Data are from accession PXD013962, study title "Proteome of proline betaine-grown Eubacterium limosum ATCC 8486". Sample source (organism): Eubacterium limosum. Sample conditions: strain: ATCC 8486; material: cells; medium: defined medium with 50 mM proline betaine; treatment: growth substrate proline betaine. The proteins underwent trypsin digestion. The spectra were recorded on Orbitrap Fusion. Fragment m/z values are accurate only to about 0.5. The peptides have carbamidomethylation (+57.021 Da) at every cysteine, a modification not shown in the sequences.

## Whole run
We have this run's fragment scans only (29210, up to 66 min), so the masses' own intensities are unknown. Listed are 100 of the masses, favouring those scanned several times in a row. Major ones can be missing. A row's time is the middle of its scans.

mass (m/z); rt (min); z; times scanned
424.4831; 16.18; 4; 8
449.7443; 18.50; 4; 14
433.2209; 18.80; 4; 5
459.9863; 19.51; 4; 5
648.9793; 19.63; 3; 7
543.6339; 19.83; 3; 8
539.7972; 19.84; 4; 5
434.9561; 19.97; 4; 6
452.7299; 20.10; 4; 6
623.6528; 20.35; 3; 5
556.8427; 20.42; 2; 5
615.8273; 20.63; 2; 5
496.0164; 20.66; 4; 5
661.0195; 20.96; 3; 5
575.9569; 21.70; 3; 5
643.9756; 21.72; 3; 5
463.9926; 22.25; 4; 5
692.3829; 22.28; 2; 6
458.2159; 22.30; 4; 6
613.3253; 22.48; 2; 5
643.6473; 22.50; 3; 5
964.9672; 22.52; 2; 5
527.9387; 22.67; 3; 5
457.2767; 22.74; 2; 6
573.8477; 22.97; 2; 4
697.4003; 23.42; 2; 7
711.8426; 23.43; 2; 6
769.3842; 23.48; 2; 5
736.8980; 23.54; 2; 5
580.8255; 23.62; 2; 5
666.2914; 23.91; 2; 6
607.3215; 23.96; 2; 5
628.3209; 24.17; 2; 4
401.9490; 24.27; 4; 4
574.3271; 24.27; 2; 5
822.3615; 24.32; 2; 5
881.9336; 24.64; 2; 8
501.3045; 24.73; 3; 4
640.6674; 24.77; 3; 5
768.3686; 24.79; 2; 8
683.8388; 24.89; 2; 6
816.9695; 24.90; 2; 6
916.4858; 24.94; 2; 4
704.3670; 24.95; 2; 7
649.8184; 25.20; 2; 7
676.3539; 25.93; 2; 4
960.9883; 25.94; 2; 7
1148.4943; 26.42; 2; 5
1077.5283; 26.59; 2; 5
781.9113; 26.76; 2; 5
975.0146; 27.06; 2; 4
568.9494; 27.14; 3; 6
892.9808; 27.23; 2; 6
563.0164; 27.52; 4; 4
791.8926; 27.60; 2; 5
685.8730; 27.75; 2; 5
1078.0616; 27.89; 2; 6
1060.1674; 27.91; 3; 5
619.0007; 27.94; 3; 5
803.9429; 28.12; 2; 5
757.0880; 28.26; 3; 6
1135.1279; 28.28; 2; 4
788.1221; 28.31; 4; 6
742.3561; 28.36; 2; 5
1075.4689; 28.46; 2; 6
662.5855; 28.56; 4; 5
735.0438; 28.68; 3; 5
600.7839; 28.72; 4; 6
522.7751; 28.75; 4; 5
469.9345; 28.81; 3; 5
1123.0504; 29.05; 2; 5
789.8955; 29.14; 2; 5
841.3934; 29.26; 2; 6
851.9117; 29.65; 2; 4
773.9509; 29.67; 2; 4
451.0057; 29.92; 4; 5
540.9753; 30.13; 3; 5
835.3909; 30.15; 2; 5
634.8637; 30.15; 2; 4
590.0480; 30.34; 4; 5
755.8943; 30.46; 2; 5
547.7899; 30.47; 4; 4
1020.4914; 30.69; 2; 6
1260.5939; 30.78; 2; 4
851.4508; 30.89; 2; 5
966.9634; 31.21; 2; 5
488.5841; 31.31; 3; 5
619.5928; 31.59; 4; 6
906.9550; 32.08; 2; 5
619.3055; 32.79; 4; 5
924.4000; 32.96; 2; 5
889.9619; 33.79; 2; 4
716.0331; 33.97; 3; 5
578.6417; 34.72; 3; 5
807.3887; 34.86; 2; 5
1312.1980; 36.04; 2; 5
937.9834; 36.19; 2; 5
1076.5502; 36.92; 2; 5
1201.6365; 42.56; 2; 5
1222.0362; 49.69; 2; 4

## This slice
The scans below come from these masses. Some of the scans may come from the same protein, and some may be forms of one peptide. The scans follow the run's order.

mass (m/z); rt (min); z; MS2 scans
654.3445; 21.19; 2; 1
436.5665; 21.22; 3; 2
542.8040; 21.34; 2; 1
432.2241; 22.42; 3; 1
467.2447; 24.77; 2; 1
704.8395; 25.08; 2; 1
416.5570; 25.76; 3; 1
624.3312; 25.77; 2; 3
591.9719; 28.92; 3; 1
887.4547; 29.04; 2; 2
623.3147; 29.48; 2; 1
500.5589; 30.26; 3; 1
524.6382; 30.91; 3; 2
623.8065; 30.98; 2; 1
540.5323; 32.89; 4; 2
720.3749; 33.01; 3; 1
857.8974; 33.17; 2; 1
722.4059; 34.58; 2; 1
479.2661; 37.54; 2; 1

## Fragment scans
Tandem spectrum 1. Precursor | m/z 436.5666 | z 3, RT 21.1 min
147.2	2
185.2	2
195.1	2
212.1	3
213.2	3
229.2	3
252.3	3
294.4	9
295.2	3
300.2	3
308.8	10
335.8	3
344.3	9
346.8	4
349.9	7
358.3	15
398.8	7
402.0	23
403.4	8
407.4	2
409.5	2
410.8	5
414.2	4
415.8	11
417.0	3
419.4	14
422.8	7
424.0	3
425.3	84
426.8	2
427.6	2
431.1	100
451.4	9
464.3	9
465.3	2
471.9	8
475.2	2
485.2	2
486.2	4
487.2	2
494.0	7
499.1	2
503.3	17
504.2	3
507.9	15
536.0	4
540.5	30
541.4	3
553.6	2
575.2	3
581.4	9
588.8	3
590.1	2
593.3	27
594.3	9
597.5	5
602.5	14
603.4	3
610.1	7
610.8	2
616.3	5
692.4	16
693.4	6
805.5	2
Peptide matches:
1. NNHHIVEGIFK [99%]
Fragment ions:
147.2  y1
407.4  y3
464.3  y4
593.3  y5
692.4  y6
346.8  y6++
805.5  y7
403.4  y7++
471.9  y8++
540.5  y9++
597.5  y10++
229.2  b2
503.3  b4
616.3  b5
308.8  b5++
358.3  b6++
422.8  b7++
451.4  b8++
507.9  b9++
581.4  b10++
212.1  b2-NH3
485.2  b4-H2O
486.2  b4-NH3
465.3  y4 M+1
504.2  b4 M+1
594.3  y5 M+1
693.4  y6 M+1

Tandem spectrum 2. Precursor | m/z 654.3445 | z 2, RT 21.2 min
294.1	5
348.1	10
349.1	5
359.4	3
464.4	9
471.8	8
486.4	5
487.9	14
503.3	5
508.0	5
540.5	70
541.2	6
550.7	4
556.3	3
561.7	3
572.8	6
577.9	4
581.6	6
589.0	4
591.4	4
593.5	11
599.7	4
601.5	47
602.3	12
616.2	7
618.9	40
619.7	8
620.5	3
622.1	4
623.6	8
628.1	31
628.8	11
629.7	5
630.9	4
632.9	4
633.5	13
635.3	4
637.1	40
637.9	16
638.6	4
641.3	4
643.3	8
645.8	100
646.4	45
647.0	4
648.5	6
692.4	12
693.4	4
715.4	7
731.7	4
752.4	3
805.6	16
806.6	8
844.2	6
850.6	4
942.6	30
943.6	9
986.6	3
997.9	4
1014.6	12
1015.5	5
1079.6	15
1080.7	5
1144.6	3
Same neutral mass as scan 1, in a different charge state and at about the same time. Recurring here: that scan's b4, b5, y4, y5, y6, y7, y8++ and y9++.
Peptide matches:
1. NNHHIVEGIFK [99%]
Fragment ions:
294.1  y2
464.4  y4
593.5  y5
692.4  y6
805.6  y7
942.6  y8
471.8  y8++
1079.6  y9
540.5  y9++
503.3  b4
616.2  b5
715.4  b6
1014.6  b9
348.1  b3-H2O
486.4  b4-NH3
1144.6  b10-NH3
986.6  a9
645.8  precursor-H2O++
693.4  y6 M+1
806.6  y7 M+1
943.6  y8 M+1
1015.5  b9 M+1
1080.7  y9 M+1

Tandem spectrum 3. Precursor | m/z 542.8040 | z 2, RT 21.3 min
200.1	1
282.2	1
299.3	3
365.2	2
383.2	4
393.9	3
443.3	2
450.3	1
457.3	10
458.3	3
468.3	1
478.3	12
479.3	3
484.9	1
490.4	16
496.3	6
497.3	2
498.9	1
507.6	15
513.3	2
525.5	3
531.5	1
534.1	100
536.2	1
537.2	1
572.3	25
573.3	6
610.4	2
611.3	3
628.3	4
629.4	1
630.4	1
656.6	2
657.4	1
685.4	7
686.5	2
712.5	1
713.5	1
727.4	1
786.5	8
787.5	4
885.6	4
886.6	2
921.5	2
Peptide matches:
1. QAVTIDPNVK [99%]
Fragment ions:
457.3  y4
572.3  y5
685.4  y6
786.5  y7
393.9  y7++
885.6  y8
299.3  b3
628.3  b6
383.2  b4-NH3
496.3  b5-NH3
611.3  b6-NH3
534.1  precursor-H2O++
458.3  y4 M+1
497.3  b5-NH3 M+1
573.3  y5 M+1
629.4  b6 M+1
686.5  y6 M+1
787.5  y7 M+1
886.6  y8 M+1

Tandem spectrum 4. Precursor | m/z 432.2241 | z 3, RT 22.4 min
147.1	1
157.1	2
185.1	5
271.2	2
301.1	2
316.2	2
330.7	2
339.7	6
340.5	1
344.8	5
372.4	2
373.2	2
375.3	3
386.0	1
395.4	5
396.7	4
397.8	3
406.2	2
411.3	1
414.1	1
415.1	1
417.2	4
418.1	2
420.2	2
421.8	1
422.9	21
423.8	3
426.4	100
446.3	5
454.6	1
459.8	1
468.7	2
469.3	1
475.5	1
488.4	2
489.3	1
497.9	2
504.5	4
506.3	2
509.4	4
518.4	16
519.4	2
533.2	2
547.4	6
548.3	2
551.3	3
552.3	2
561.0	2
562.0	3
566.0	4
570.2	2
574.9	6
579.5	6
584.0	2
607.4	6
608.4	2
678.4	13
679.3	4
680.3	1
Peptide matches:
1. HYSYHTFVIK [99%]
Fragment ions:
506.3  y4
607.4  y5
579.5  y9++
301.1  b2
551.3  b4
344.8  b5++
395.4  b6++
518.4  b8++
574.9  b9++
426.4  precursor-H2O+++
608.4  y5 M+1

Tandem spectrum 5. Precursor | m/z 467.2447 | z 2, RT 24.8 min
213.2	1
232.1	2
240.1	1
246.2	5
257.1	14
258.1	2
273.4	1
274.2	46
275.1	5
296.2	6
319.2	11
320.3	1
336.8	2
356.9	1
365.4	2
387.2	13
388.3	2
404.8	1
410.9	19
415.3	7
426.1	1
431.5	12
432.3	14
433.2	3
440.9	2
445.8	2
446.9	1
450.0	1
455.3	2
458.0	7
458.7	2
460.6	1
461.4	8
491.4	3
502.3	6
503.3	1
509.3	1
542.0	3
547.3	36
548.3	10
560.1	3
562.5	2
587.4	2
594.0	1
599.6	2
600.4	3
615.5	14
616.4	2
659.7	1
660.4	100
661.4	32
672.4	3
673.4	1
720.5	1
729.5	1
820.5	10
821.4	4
Peptide matches:
1. ICIDISGR [99%]
Fragment ions:
232.1  y2
319.2  y3
432.3  y4
547.3  y5
660.4  y6
820.5  y7
410.9  y7++
274.2  b2
387.2  b3
502.3  b4
615.5  b5
415.3  y4-NH3
257.1  b2-NH3
246.2  a2
388.3  b3 M+1
433.2  y4 M+1
503.3  b4 M+1
548.3  y5 M+1
616.4  b5 M+1
661.4  y6 M+1
821.4  y7 M+1

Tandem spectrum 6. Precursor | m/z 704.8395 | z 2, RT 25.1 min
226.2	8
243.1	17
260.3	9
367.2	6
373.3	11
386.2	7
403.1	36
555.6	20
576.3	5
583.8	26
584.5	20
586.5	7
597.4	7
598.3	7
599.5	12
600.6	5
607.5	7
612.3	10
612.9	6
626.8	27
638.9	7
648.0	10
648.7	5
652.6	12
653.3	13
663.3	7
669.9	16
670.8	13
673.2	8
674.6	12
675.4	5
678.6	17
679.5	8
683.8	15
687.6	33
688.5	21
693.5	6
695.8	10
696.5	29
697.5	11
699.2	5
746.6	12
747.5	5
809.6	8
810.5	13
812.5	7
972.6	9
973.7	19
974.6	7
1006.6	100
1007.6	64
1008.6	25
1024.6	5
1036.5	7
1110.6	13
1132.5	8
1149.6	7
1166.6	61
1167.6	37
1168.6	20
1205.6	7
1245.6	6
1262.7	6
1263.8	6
Peptide matches:
1. NQCPYCGGVLLK [99%]
Fragment ions:
260.3  y2
373.3  y3
586.5  y6
746.6  y7
1006.6  y9
1166.6  y10
583.8  y10++
648.0  y11++
243.1  b2
403.1  b3
663.3  b5
1036.5  b9
1262.7  b11
226.2  b2-NH3
386.2  b3-NH3
1132.5  b10-NH3
1245.6  b11-NH3
695.8  precursor-H2O++
747.5  y7 M+1
1007.6  y9 M+1
1167.6  y10 M+1

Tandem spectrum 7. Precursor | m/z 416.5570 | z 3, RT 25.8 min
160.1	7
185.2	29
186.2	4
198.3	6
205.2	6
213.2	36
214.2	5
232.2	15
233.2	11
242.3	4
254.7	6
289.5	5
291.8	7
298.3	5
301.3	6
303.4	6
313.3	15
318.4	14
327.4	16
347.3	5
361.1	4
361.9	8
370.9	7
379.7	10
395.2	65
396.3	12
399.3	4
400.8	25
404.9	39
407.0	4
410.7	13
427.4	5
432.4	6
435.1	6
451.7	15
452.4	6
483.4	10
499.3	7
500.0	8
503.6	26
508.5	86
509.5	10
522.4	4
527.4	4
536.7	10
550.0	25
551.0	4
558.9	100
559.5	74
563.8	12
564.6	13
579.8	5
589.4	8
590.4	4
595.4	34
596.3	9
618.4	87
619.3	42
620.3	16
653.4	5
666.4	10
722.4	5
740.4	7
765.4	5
Peptide matches:
1. MTIHVASLYGR [99%]
Fragment ions:
232.2  y2
395.2  y3
254.7  y4++
595.4  y5
298.3  y5++
666.4  y6
765.4  y7
451.7  y8++
508.5  y9++
558.9  y10++
483.4  b4
291.8  b5++
653.4  b6
327.4  b6++
740.4  b7
370.9  b7++
427.4  b8++
550.0  y10-H2O++
722.4  b7-H2O
205.2  a2
318.4  b6-H2O++ or a3
410.7  precursor-H2O+++
396.3  y3 M+1
596.3  y5 M+1

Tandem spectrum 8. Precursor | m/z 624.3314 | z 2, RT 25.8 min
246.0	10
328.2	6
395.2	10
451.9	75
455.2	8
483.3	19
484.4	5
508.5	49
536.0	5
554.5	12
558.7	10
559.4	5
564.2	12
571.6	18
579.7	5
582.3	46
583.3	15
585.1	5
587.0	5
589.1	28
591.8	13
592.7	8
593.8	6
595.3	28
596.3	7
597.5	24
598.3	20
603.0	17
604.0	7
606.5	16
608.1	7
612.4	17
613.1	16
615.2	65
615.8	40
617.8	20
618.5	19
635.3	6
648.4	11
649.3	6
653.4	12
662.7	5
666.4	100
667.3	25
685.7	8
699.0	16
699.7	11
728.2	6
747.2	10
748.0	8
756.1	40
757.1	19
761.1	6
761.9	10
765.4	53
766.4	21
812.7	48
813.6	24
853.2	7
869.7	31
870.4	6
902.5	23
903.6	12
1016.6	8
Same neutral mass as scan 7, at another charge and at about the same time. The peaks in common include that scan's b4, b6, y3, y5, y6, y7, y8++ and y9++.
Peptide matches:
1. MTIHVASLYGR [99%]
Fragment ions:
395.2  y3
595.3  y5
666.4  y6
765.4  y7
902.5  y8
451.9  y8++
508.5  y9++
483.3  b4
582.3  b5
653.4  b6
1016.6  b9
648.4  y6-H2O
328.2  b3-H2O
564.2  b5-H2O
635.3  b6-H2O
455.2  a4
615.2  precursor-H2O++
484.4  b4 M+1
583.3  b5 M+1
596.3  y5 M+1
667.3  y6 M+1
766.4  y7 M+1
903.6  y8 M+1

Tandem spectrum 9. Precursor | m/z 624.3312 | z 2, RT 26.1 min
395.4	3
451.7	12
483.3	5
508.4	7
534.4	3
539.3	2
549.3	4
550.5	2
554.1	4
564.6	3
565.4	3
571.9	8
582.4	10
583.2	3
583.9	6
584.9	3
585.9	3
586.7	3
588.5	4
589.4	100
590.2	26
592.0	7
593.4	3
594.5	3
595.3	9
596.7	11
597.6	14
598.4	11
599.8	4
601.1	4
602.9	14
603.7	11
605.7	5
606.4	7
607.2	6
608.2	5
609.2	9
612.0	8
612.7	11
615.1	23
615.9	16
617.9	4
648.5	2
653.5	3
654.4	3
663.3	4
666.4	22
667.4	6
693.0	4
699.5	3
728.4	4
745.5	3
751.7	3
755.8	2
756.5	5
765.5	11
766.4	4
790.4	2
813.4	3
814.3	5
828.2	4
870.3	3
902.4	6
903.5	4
The same precursor as scan 8 and at about the same time. The peaks in common include scan 8's b4, b5, y3, y5, y6, y7 and y8++.
Peptide matches:
1. MTIHVASLYGR [99%]
Fragment ions:
395.4  y3
595.3  y5
666.4  y6
765.5  y7
451.7  y8++
483.3  b4
582.4  b5
667.4  y6 M+1
766.4  y7 M+1

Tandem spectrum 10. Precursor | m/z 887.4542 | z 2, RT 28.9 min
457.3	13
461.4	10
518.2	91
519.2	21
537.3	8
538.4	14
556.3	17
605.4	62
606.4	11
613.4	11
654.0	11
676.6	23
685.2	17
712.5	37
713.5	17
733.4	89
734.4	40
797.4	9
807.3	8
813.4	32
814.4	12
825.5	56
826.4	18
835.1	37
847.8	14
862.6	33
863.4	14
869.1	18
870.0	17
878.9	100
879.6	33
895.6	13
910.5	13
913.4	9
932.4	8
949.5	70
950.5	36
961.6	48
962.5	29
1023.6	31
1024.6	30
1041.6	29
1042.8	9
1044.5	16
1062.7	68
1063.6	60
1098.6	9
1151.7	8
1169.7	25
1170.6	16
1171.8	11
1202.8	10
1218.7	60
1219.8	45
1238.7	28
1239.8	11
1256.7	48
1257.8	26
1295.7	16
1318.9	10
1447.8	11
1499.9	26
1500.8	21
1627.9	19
Peptide matches:
1. VVEEVGVLSEGASGWQK [99%]
Fragment ions:
461.4  y3
518.2  y4
605.4  y5
676.6  y6
733.4  y7
862.6  y8
949.5  y9
1062.7  y10
1218.7  y12
457.3  b4
556.3  b5
613.4  b6
712.5  b7
825.5  b8
1041.6  b10
1098.6  b11
1169.7  b12
1256.7  b13
1499.9  b15
1627.9  b16
932.4  y9-NH3
538.4  b5-H2O
1023.6  b10-H2O
1151.7  b12-H2O
1238.7  b13-H2O
1295.7  b14-H2O
878.9  precursor-H2O++
519.2  y4 M+1
606.4  y5 M+1
713.5  b7 M+1
734.4  y7 M+1
826.4  b8 M+1
863.4  y8 M+1
950.5  y9 M+1
1042.8  b10 M+1
1170.6  b12 M+1
1219.8  y12 M+1
1239.8  b13-H2O M+1
1257.8  b13 M+1
1500.8  b15 M+1

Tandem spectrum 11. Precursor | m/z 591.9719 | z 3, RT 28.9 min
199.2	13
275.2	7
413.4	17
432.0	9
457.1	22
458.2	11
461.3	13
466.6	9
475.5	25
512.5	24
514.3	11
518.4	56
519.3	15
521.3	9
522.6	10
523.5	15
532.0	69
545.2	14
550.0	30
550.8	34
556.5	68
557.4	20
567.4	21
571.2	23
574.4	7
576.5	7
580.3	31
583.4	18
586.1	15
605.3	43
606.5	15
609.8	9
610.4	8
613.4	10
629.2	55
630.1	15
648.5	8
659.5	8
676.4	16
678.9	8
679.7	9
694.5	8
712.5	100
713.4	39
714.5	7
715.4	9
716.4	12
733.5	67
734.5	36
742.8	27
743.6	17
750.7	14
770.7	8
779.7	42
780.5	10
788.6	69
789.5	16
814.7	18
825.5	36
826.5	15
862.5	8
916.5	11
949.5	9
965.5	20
The same neutral mass as scan 10, at another charge and at about the same time. The peaks in common include that scan's b8, y3, y4, y5, y6, y7, y8 and y9.
Peptide matches:
1. VVEEVGVLSEGASGWQK [99%]
Fragment ions:
275.2  y2
461.3  y3
518.4  y4
605.3  y5
676.4  y6
733.5  y7
862.5  y8
432.0  y8++
949.5  y9
475.5  y9++
532.0  y10++
609.8  y12++
788.6  y15++
199.2  b2
613.4  b6
712.5  b7
825.5  b8
413.4  b8++
457.1  b9++
521.3  b10++
550.0  b11++
629.2  b13++
750.7  b15++
814.7  b16++
716.4  y7-NH3
694.5  b7-H2O
512.5  b10-H2O++
576.5  b12-H2O++
648.5  b14-H2O++
586.1  precursor-H2O+++
519.3  y4 M+1
606.5  y5 M+1
713.4  b7 M+1
734.5  y7 M+1
826.5  b8 M+1

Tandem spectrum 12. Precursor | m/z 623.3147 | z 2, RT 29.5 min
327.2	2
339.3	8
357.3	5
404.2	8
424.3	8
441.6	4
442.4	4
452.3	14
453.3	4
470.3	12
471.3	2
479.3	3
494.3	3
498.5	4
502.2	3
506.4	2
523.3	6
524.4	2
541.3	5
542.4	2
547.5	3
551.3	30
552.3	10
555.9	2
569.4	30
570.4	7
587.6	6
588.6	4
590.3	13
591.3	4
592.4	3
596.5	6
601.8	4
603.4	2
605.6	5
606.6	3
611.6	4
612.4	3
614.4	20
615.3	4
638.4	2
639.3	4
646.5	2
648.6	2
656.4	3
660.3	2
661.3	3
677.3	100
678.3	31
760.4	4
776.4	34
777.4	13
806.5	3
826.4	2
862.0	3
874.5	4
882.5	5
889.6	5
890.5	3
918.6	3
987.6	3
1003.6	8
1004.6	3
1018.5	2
Peptide matches:
1. ELNLVSWNDR [99%]
Fragment ions:
404.2  y3
590.3  y4
677.3  y5
776.4  y6
889.6  y7
1003.6  y8
357.3  b3
470.3  b4
569.4  b5
656.4  b6
660.3  y5-NH3
339.3  b3-H2O
452.3  b4-H2O
551.3  b5-H2O
638.4  b6-H2O
639.3  b6-NH3
442.4  a4
541.3  a5
614.4  precursor-H2O++
471.3  b4 M+1
552.3  b5-H2O M+1
570.4  b5 M+1
591.3  y4 M+1
678.3  y5 M+1
777.4  y6 M+1
890.5  y7 M+1
1004.6  y8 M+1

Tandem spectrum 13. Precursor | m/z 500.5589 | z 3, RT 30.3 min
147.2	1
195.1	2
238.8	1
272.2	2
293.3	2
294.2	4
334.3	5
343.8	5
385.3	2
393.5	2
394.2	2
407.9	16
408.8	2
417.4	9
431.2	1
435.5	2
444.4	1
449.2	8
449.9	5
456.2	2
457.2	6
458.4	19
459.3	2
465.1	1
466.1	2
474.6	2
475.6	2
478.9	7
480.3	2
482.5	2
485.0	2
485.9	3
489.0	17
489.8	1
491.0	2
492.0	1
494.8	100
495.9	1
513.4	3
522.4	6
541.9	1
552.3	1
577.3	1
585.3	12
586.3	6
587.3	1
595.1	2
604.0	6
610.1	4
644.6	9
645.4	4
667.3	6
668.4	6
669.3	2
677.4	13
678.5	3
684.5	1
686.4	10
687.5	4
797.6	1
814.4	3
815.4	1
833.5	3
Peptide matches:
1. GHPEMDFTQYFK [99%]
Fragment ions:
294.2  y2
457.2  y3
585.3  y4
686.4  y5
343.8  y5++
833.5  y6
417.4  y6++
195.1  b2
667.3  b6
334.3  b6++
814.4  b7
407.9  b7++
458.4  b8++
522.4  b9++
677.4  b11++
449.2  b8-H2O++
644.6  y10-H2O++ or y10-NH3++
494.8  precursor-H2O+++
586.3  y4 M+1
687.5  y5 M+1
815.4  b7 M+1

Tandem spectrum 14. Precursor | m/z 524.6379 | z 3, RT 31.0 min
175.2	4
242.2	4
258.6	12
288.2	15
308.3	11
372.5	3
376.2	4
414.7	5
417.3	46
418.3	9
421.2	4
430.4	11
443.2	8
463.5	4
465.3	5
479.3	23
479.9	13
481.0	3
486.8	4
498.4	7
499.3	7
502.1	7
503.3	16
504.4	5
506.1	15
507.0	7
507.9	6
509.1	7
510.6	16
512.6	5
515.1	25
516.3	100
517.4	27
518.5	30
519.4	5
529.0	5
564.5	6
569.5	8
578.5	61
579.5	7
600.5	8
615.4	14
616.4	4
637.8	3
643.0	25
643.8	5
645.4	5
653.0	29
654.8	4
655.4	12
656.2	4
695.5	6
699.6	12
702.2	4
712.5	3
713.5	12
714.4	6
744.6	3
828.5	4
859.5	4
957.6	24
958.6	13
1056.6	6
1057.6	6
Peptide matches:
1. KGVTLTIDEVVELR [99%]
Fragment ions:
175.2  y1
288.2  y2
417.3  y3
516.3  y4
258.6  y4++
615.4  y5
308.3  y5++
744.6  y6
859.5  y7
430.4  y7++
486.8  y8++
600.5  b6
713.5  b7
828.5  b8
414.7  b8++
957.6  b9
479.3  b9++
1056.6  b10
578.5  b11++
643.0  b12++
699.6  b13++
498.4  y4-H2O
695.5  b7-H2O
569.5  b11-H2O++
418.3  y3 M+1
517.4  y4 M+1
616.4  y5 M+1
714.4  b7 M+1
958.6  b9 M+1

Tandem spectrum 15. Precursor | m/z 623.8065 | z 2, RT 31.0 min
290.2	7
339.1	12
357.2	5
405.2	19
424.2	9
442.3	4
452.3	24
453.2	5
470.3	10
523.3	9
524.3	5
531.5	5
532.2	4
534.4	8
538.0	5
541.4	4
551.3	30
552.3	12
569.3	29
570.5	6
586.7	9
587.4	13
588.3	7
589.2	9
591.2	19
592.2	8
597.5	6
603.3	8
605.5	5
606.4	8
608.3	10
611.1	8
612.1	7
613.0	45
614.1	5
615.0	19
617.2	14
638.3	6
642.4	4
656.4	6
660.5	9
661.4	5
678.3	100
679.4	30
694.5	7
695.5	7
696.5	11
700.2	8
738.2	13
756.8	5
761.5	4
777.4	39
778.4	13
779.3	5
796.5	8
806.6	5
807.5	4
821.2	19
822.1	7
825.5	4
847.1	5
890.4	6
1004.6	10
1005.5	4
Against scan 12, the neutral mass is about 0.98 Da heavier. The peaks in common include scan 12's b3, b4, b5 and b6.
Peptide matches:
1. ELNLVSWN[+0.9840]DR [98%]
Fragment ions:
290.2  y2
405.2  y3
591.2  y4
678.3  y5
777.4  y6
890.4  y7
1004.6  y8
357.2  b3
470.3  b4
569.3  b5
656.4  b6
339.1  b3-H2O
452.3  b4-H2O
551.3  b5-H2O
825.5  b7-NH3
442.3  a4
541.4  a5
615.0  precursor-H2O++
570.5  b5 M+1
592.2  y4 M+1
679.4  y5 M+1
778.4  y6 M+1
1005.5  y8 M+1

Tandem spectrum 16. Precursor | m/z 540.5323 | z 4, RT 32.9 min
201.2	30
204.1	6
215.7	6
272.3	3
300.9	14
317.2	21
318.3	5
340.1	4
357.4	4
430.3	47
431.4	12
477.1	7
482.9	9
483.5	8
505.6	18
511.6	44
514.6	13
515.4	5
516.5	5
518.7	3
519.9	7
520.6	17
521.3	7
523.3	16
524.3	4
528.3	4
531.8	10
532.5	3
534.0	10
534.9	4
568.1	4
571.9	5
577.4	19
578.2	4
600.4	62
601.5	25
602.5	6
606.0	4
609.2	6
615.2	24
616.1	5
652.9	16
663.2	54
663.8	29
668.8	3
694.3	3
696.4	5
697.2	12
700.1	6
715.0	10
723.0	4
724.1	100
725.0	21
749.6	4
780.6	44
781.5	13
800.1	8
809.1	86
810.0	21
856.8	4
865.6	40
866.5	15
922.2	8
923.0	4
Peptide matches:
1. ATGDAADNHHVLEDIGILLGK [99%]
Fragment ions:
204.1  y2
317.2  y3
430.3  y4
600.4  y6
300.9  y6++
663.2  y19+++
724.1  b14++
780.6  b15++
809.1  b16++
865.6  b17++
615.2  b18+++
652.9  b19+++
696.4  y7-NH3
715.0  b14-H2O++
431.4  y4 M+1
601.5  y6 M+1

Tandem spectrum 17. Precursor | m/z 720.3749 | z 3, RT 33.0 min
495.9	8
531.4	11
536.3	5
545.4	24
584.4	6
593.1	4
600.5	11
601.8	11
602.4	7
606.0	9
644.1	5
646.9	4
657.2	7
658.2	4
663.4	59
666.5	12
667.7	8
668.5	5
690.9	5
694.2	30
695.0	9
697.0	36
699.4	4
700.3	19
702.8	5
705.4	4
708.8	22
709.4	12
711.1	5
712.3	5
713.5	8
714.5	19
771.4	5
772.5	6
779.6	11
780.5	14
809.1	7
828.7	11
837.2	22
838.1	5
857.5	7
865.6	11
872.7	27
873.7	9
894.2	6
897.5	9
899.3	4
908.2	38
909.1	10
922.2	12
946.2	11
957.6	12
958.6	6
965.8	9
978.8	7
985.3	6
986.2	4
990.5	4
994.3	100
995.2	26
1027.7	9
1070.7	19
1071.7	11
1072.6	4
The same neutral mass as scan 16, in a different charge state and at about the same time. The peaks in common include scan 16's b15++, b16++, b17++, y6 and y19+++.
Peptide matches:
1. ATGDAADNHHVLEDIGILLGK [99%]
Fragment ions:
600.5  y6
713.5  y7
828.7  y8
957.6  y9
1070.7  y10
779.6  y14++
837.2  y15++
872.7  y16++
908.2  y17++
606.0  y17+++
965.8  y18++
994.3  y19++
663.4  y19+++
697.0  y20+++
990.5  b10
495.9  b10++
545.4  b11++
601.8  b12++
666.5  b13++
780.5  b15++
809.1  b16++
865.6  b17++
922.2  b18++
958.6  y9 M+1
1071.7  y10 M+1

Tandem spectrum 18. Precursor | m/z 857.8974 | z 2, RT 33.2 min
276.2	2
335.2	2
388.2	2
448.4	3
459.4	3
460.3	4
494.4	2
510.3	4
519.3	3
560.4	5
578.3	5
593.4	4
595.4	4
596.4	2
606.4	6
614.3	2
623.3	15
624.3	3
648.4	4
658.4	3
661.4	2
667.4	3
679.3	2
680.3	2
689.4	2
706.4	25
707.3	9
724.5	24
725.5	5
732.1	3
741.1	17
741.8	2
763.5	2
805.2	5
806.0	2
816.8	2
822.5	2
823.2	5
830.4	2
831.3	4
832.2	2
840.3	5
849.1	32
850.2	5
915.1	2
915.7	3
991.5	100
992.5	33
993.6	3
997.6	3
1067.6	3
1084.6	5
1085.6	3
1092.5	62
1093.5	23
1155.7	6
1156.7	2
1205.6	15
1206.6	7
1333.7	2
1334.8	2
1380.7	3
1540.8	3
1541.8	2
Peptide matches:
1. YAFQLTPMDEALCR [99%]
Fragment ions:
335.2  y2
448.4  y3
519.3  y4
648.4  y5
763.5  y6
991.5  y8
1092.5  y9
1205.6  y10
1333.7  y11
667.4  y11++
741.1  y12++
510.3  b4
623.3  b5
724.5  b6
1067.6  b9
1380.7  b12
1540.8  b13
606.4  b5-NH3
706.4  b6-H2O
595.4  a5
849.1  precursor-H2O++
624.3  b5 M+1
725.5  b6 M+1
992.5  y8 M+1
1093.5  y9 M+1
1206.6  y10 M+1
1334.8  y11 M+1
1541.8  b13 M+1

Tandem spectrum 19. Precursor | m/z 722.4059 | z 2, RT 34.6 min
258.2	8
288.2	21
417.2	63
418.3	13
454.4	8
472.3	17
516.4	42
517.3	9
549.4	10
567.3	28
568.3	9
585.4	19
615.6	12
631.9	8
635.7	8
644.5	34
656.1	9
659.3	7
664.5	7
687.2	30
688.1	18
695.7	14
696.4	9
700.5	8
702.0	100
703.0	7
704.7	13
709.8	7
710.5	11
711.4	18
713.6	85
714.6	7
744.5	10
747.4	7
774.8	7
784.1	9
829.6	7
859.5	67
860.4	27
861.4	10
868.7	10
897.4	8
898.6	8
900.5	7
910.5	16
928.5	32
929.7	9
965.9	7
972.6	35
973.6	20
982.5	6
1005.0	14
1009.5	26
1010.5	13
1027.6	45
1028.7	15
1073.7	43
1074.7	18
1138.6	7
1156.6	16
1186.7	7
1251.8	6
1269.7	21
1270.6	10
Compared with scan 14, this peptide measures about 128.09 Da lighter. Shared peaks include that scan's y2, y3, y4, y6 and y7. Shifted by that mass: that scan's b6 to 472.3 (b5 here), b7 to 585.4 (b6 here), b8 to 700.5 (b7 here), b9 to 829.6 (b8 here), b10 to 928.5 (b9 here).
Peptide matches:
1. GVTLTIDEVVELR [99%]
Fragment ions:
288.2  y2
417.2  y3
516.4  y4
744.5  y6
859.5  y7
972.6  y8
1073.7  y9
1186.7  y10
644.5  y11++
258.2  b3
472.3  b5
585.4  b6
700.5  b7
829.6  b8
928.5  b9
1027.6  b10
1156.6  b11
1269.7  b12
454.4  b5-H2O
567.3  b6-H2O
910.5  b9-H2O
1009.5  b10-H2O
1138.6  b11-H2O
1251.8  b12-H2O
900.5  a9
713.6  precursor-H2O++
418.3  y3 M+1
517.3  y4 M+1
568.3  b6-H2O M+1
860.4  y7 M+1
929.7  b9 M+1
973.6  y8 M+1
1010.5  b10-H2O M+1
1028.7  b10 M+1
1074.7  y9 M+1
1270.6  b12 M+1

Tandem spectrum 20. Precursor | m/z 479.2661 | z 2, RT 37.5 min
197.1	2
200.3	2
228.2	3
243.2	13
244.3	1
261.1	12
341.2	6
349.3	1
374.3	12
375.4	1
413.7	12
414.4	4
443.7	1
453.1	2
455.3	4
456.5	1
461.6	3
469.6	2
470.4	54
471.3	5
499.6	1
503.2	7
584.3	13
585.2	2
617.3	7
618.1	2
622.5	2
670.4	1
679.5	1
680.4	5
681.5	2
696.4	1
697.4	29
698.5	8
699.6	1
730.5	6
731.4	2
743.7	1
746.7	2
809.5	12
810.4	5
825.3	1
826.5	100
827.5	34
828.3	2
Peptide matches:
1. NILNELEL [99%]
Fragment ions:
261.1  y2
374.3  y3
503.2  y4
617.3  y5
730.5  y6
228.2  b2
341.2  b3
455.3  b4
584.3  b5
697.4  b6
826.5  b7
243.2  y2-H2O
680.4  b6-NH3
809.5  b7-NH3
470.4  precursor-H2O++
375.4  y3 M+1
456.5  b4 M+1
585.2  b5 M+1
681.5  b6-NH3 M+1
698.5  b6 M+1
731.4  y6 M+1
810.4  b7-NH3 M+1
827.5  b7 M+1

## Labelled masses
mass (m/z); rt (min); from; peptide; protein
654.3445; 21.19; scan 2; NNHHIVEGIFK; hisB
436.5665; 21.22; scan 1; NNHHIVEGIFK; hisB
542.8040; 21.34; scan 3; QAVTIDPNVK; hisB
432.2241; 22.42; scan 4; HYSYHTFVIK; Zinc ribbon domain-containing protein (A0AAC9QRV3)
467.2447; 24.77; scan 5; ICIDISGR; hisB
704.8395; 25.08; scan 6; NQCPYCGGVLLK; Zinc ribbon domain-containing protein (A0AAC9QRV3)
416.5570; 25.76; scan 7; MTIHVASLYGR; hisB
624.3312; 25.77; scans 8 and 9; MTIHVASLYGR; hisB
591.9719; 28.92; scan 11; VVEEVGVLSEGASGWQK; PC4/YdbC family ssDNA-binding protein (A0AAC9QYF4)
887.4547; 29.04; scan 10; VVEEVGVLSEGASGWQK; PC4/YdbC family ssDNA-binding protein (A0AAC9QYF4)
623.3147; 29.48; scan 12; ELNLVSWNDR; PC4/YdbC family ssDNA-binding protein (A0AAC9QYF4)
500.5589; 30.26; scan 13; GHPEMDFTQYFK; Zinc ribbon domain-containing protein (A0AAC9QRV3)
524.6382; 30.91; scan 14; KGVTLTIDEVVELR; PC4/YdbC family ssDNA-binding protein (A0AAC9QYF4)
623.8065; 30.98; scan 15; ELNLVSWN[+0.9840]DR; PC4/YdbC family ssDNA-binding protein (A0AAC9QYF4)
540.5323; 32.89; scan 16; ATGDAADNHHVLEDIGILLGK; hisB
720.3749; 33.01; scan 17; ATGDAADNHHVLEDIGILLGK; hisB
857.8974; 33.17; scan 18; YAFQLTPMDEALCR; hisB
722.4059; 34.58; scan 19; GVTLTIDEVVELR; PC4/YdbC family ssDNA-binding protein (A0AAC9QYF4)
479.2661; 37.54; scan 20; NILNELEL; PC4/YdbC family ssDNA-binding protein (A0AAC9QYF4)

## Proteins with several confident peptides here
- Scans 1, 2, 3, 5, 7, 8, 9, 16, 17 and 18: 6 peptides of Imidazoleglycerol-phosphate dehydratase (hisB, A0AAC9QSD8). These scans cover residues 56-76, 91-112, 147-168 and 176-185 of its 195 residues.
- Scans 4, 6 and 13: 3 peptides of Zinc ribbon domain-containing protein (B2M23_02245, A0AAC9QRV3). These scans cover residues 55-64, 76-87 and 126-137 of its 137 residues.
- Scans 10, 11, 12, 14, 15, 19 and 20: 5 peptides of PC4/YdbC family ssDNA-binding protein (B2M23_20040, A0AAC9QYF4). These scans cover residues 7-33 and 51-72 of its 72 residues.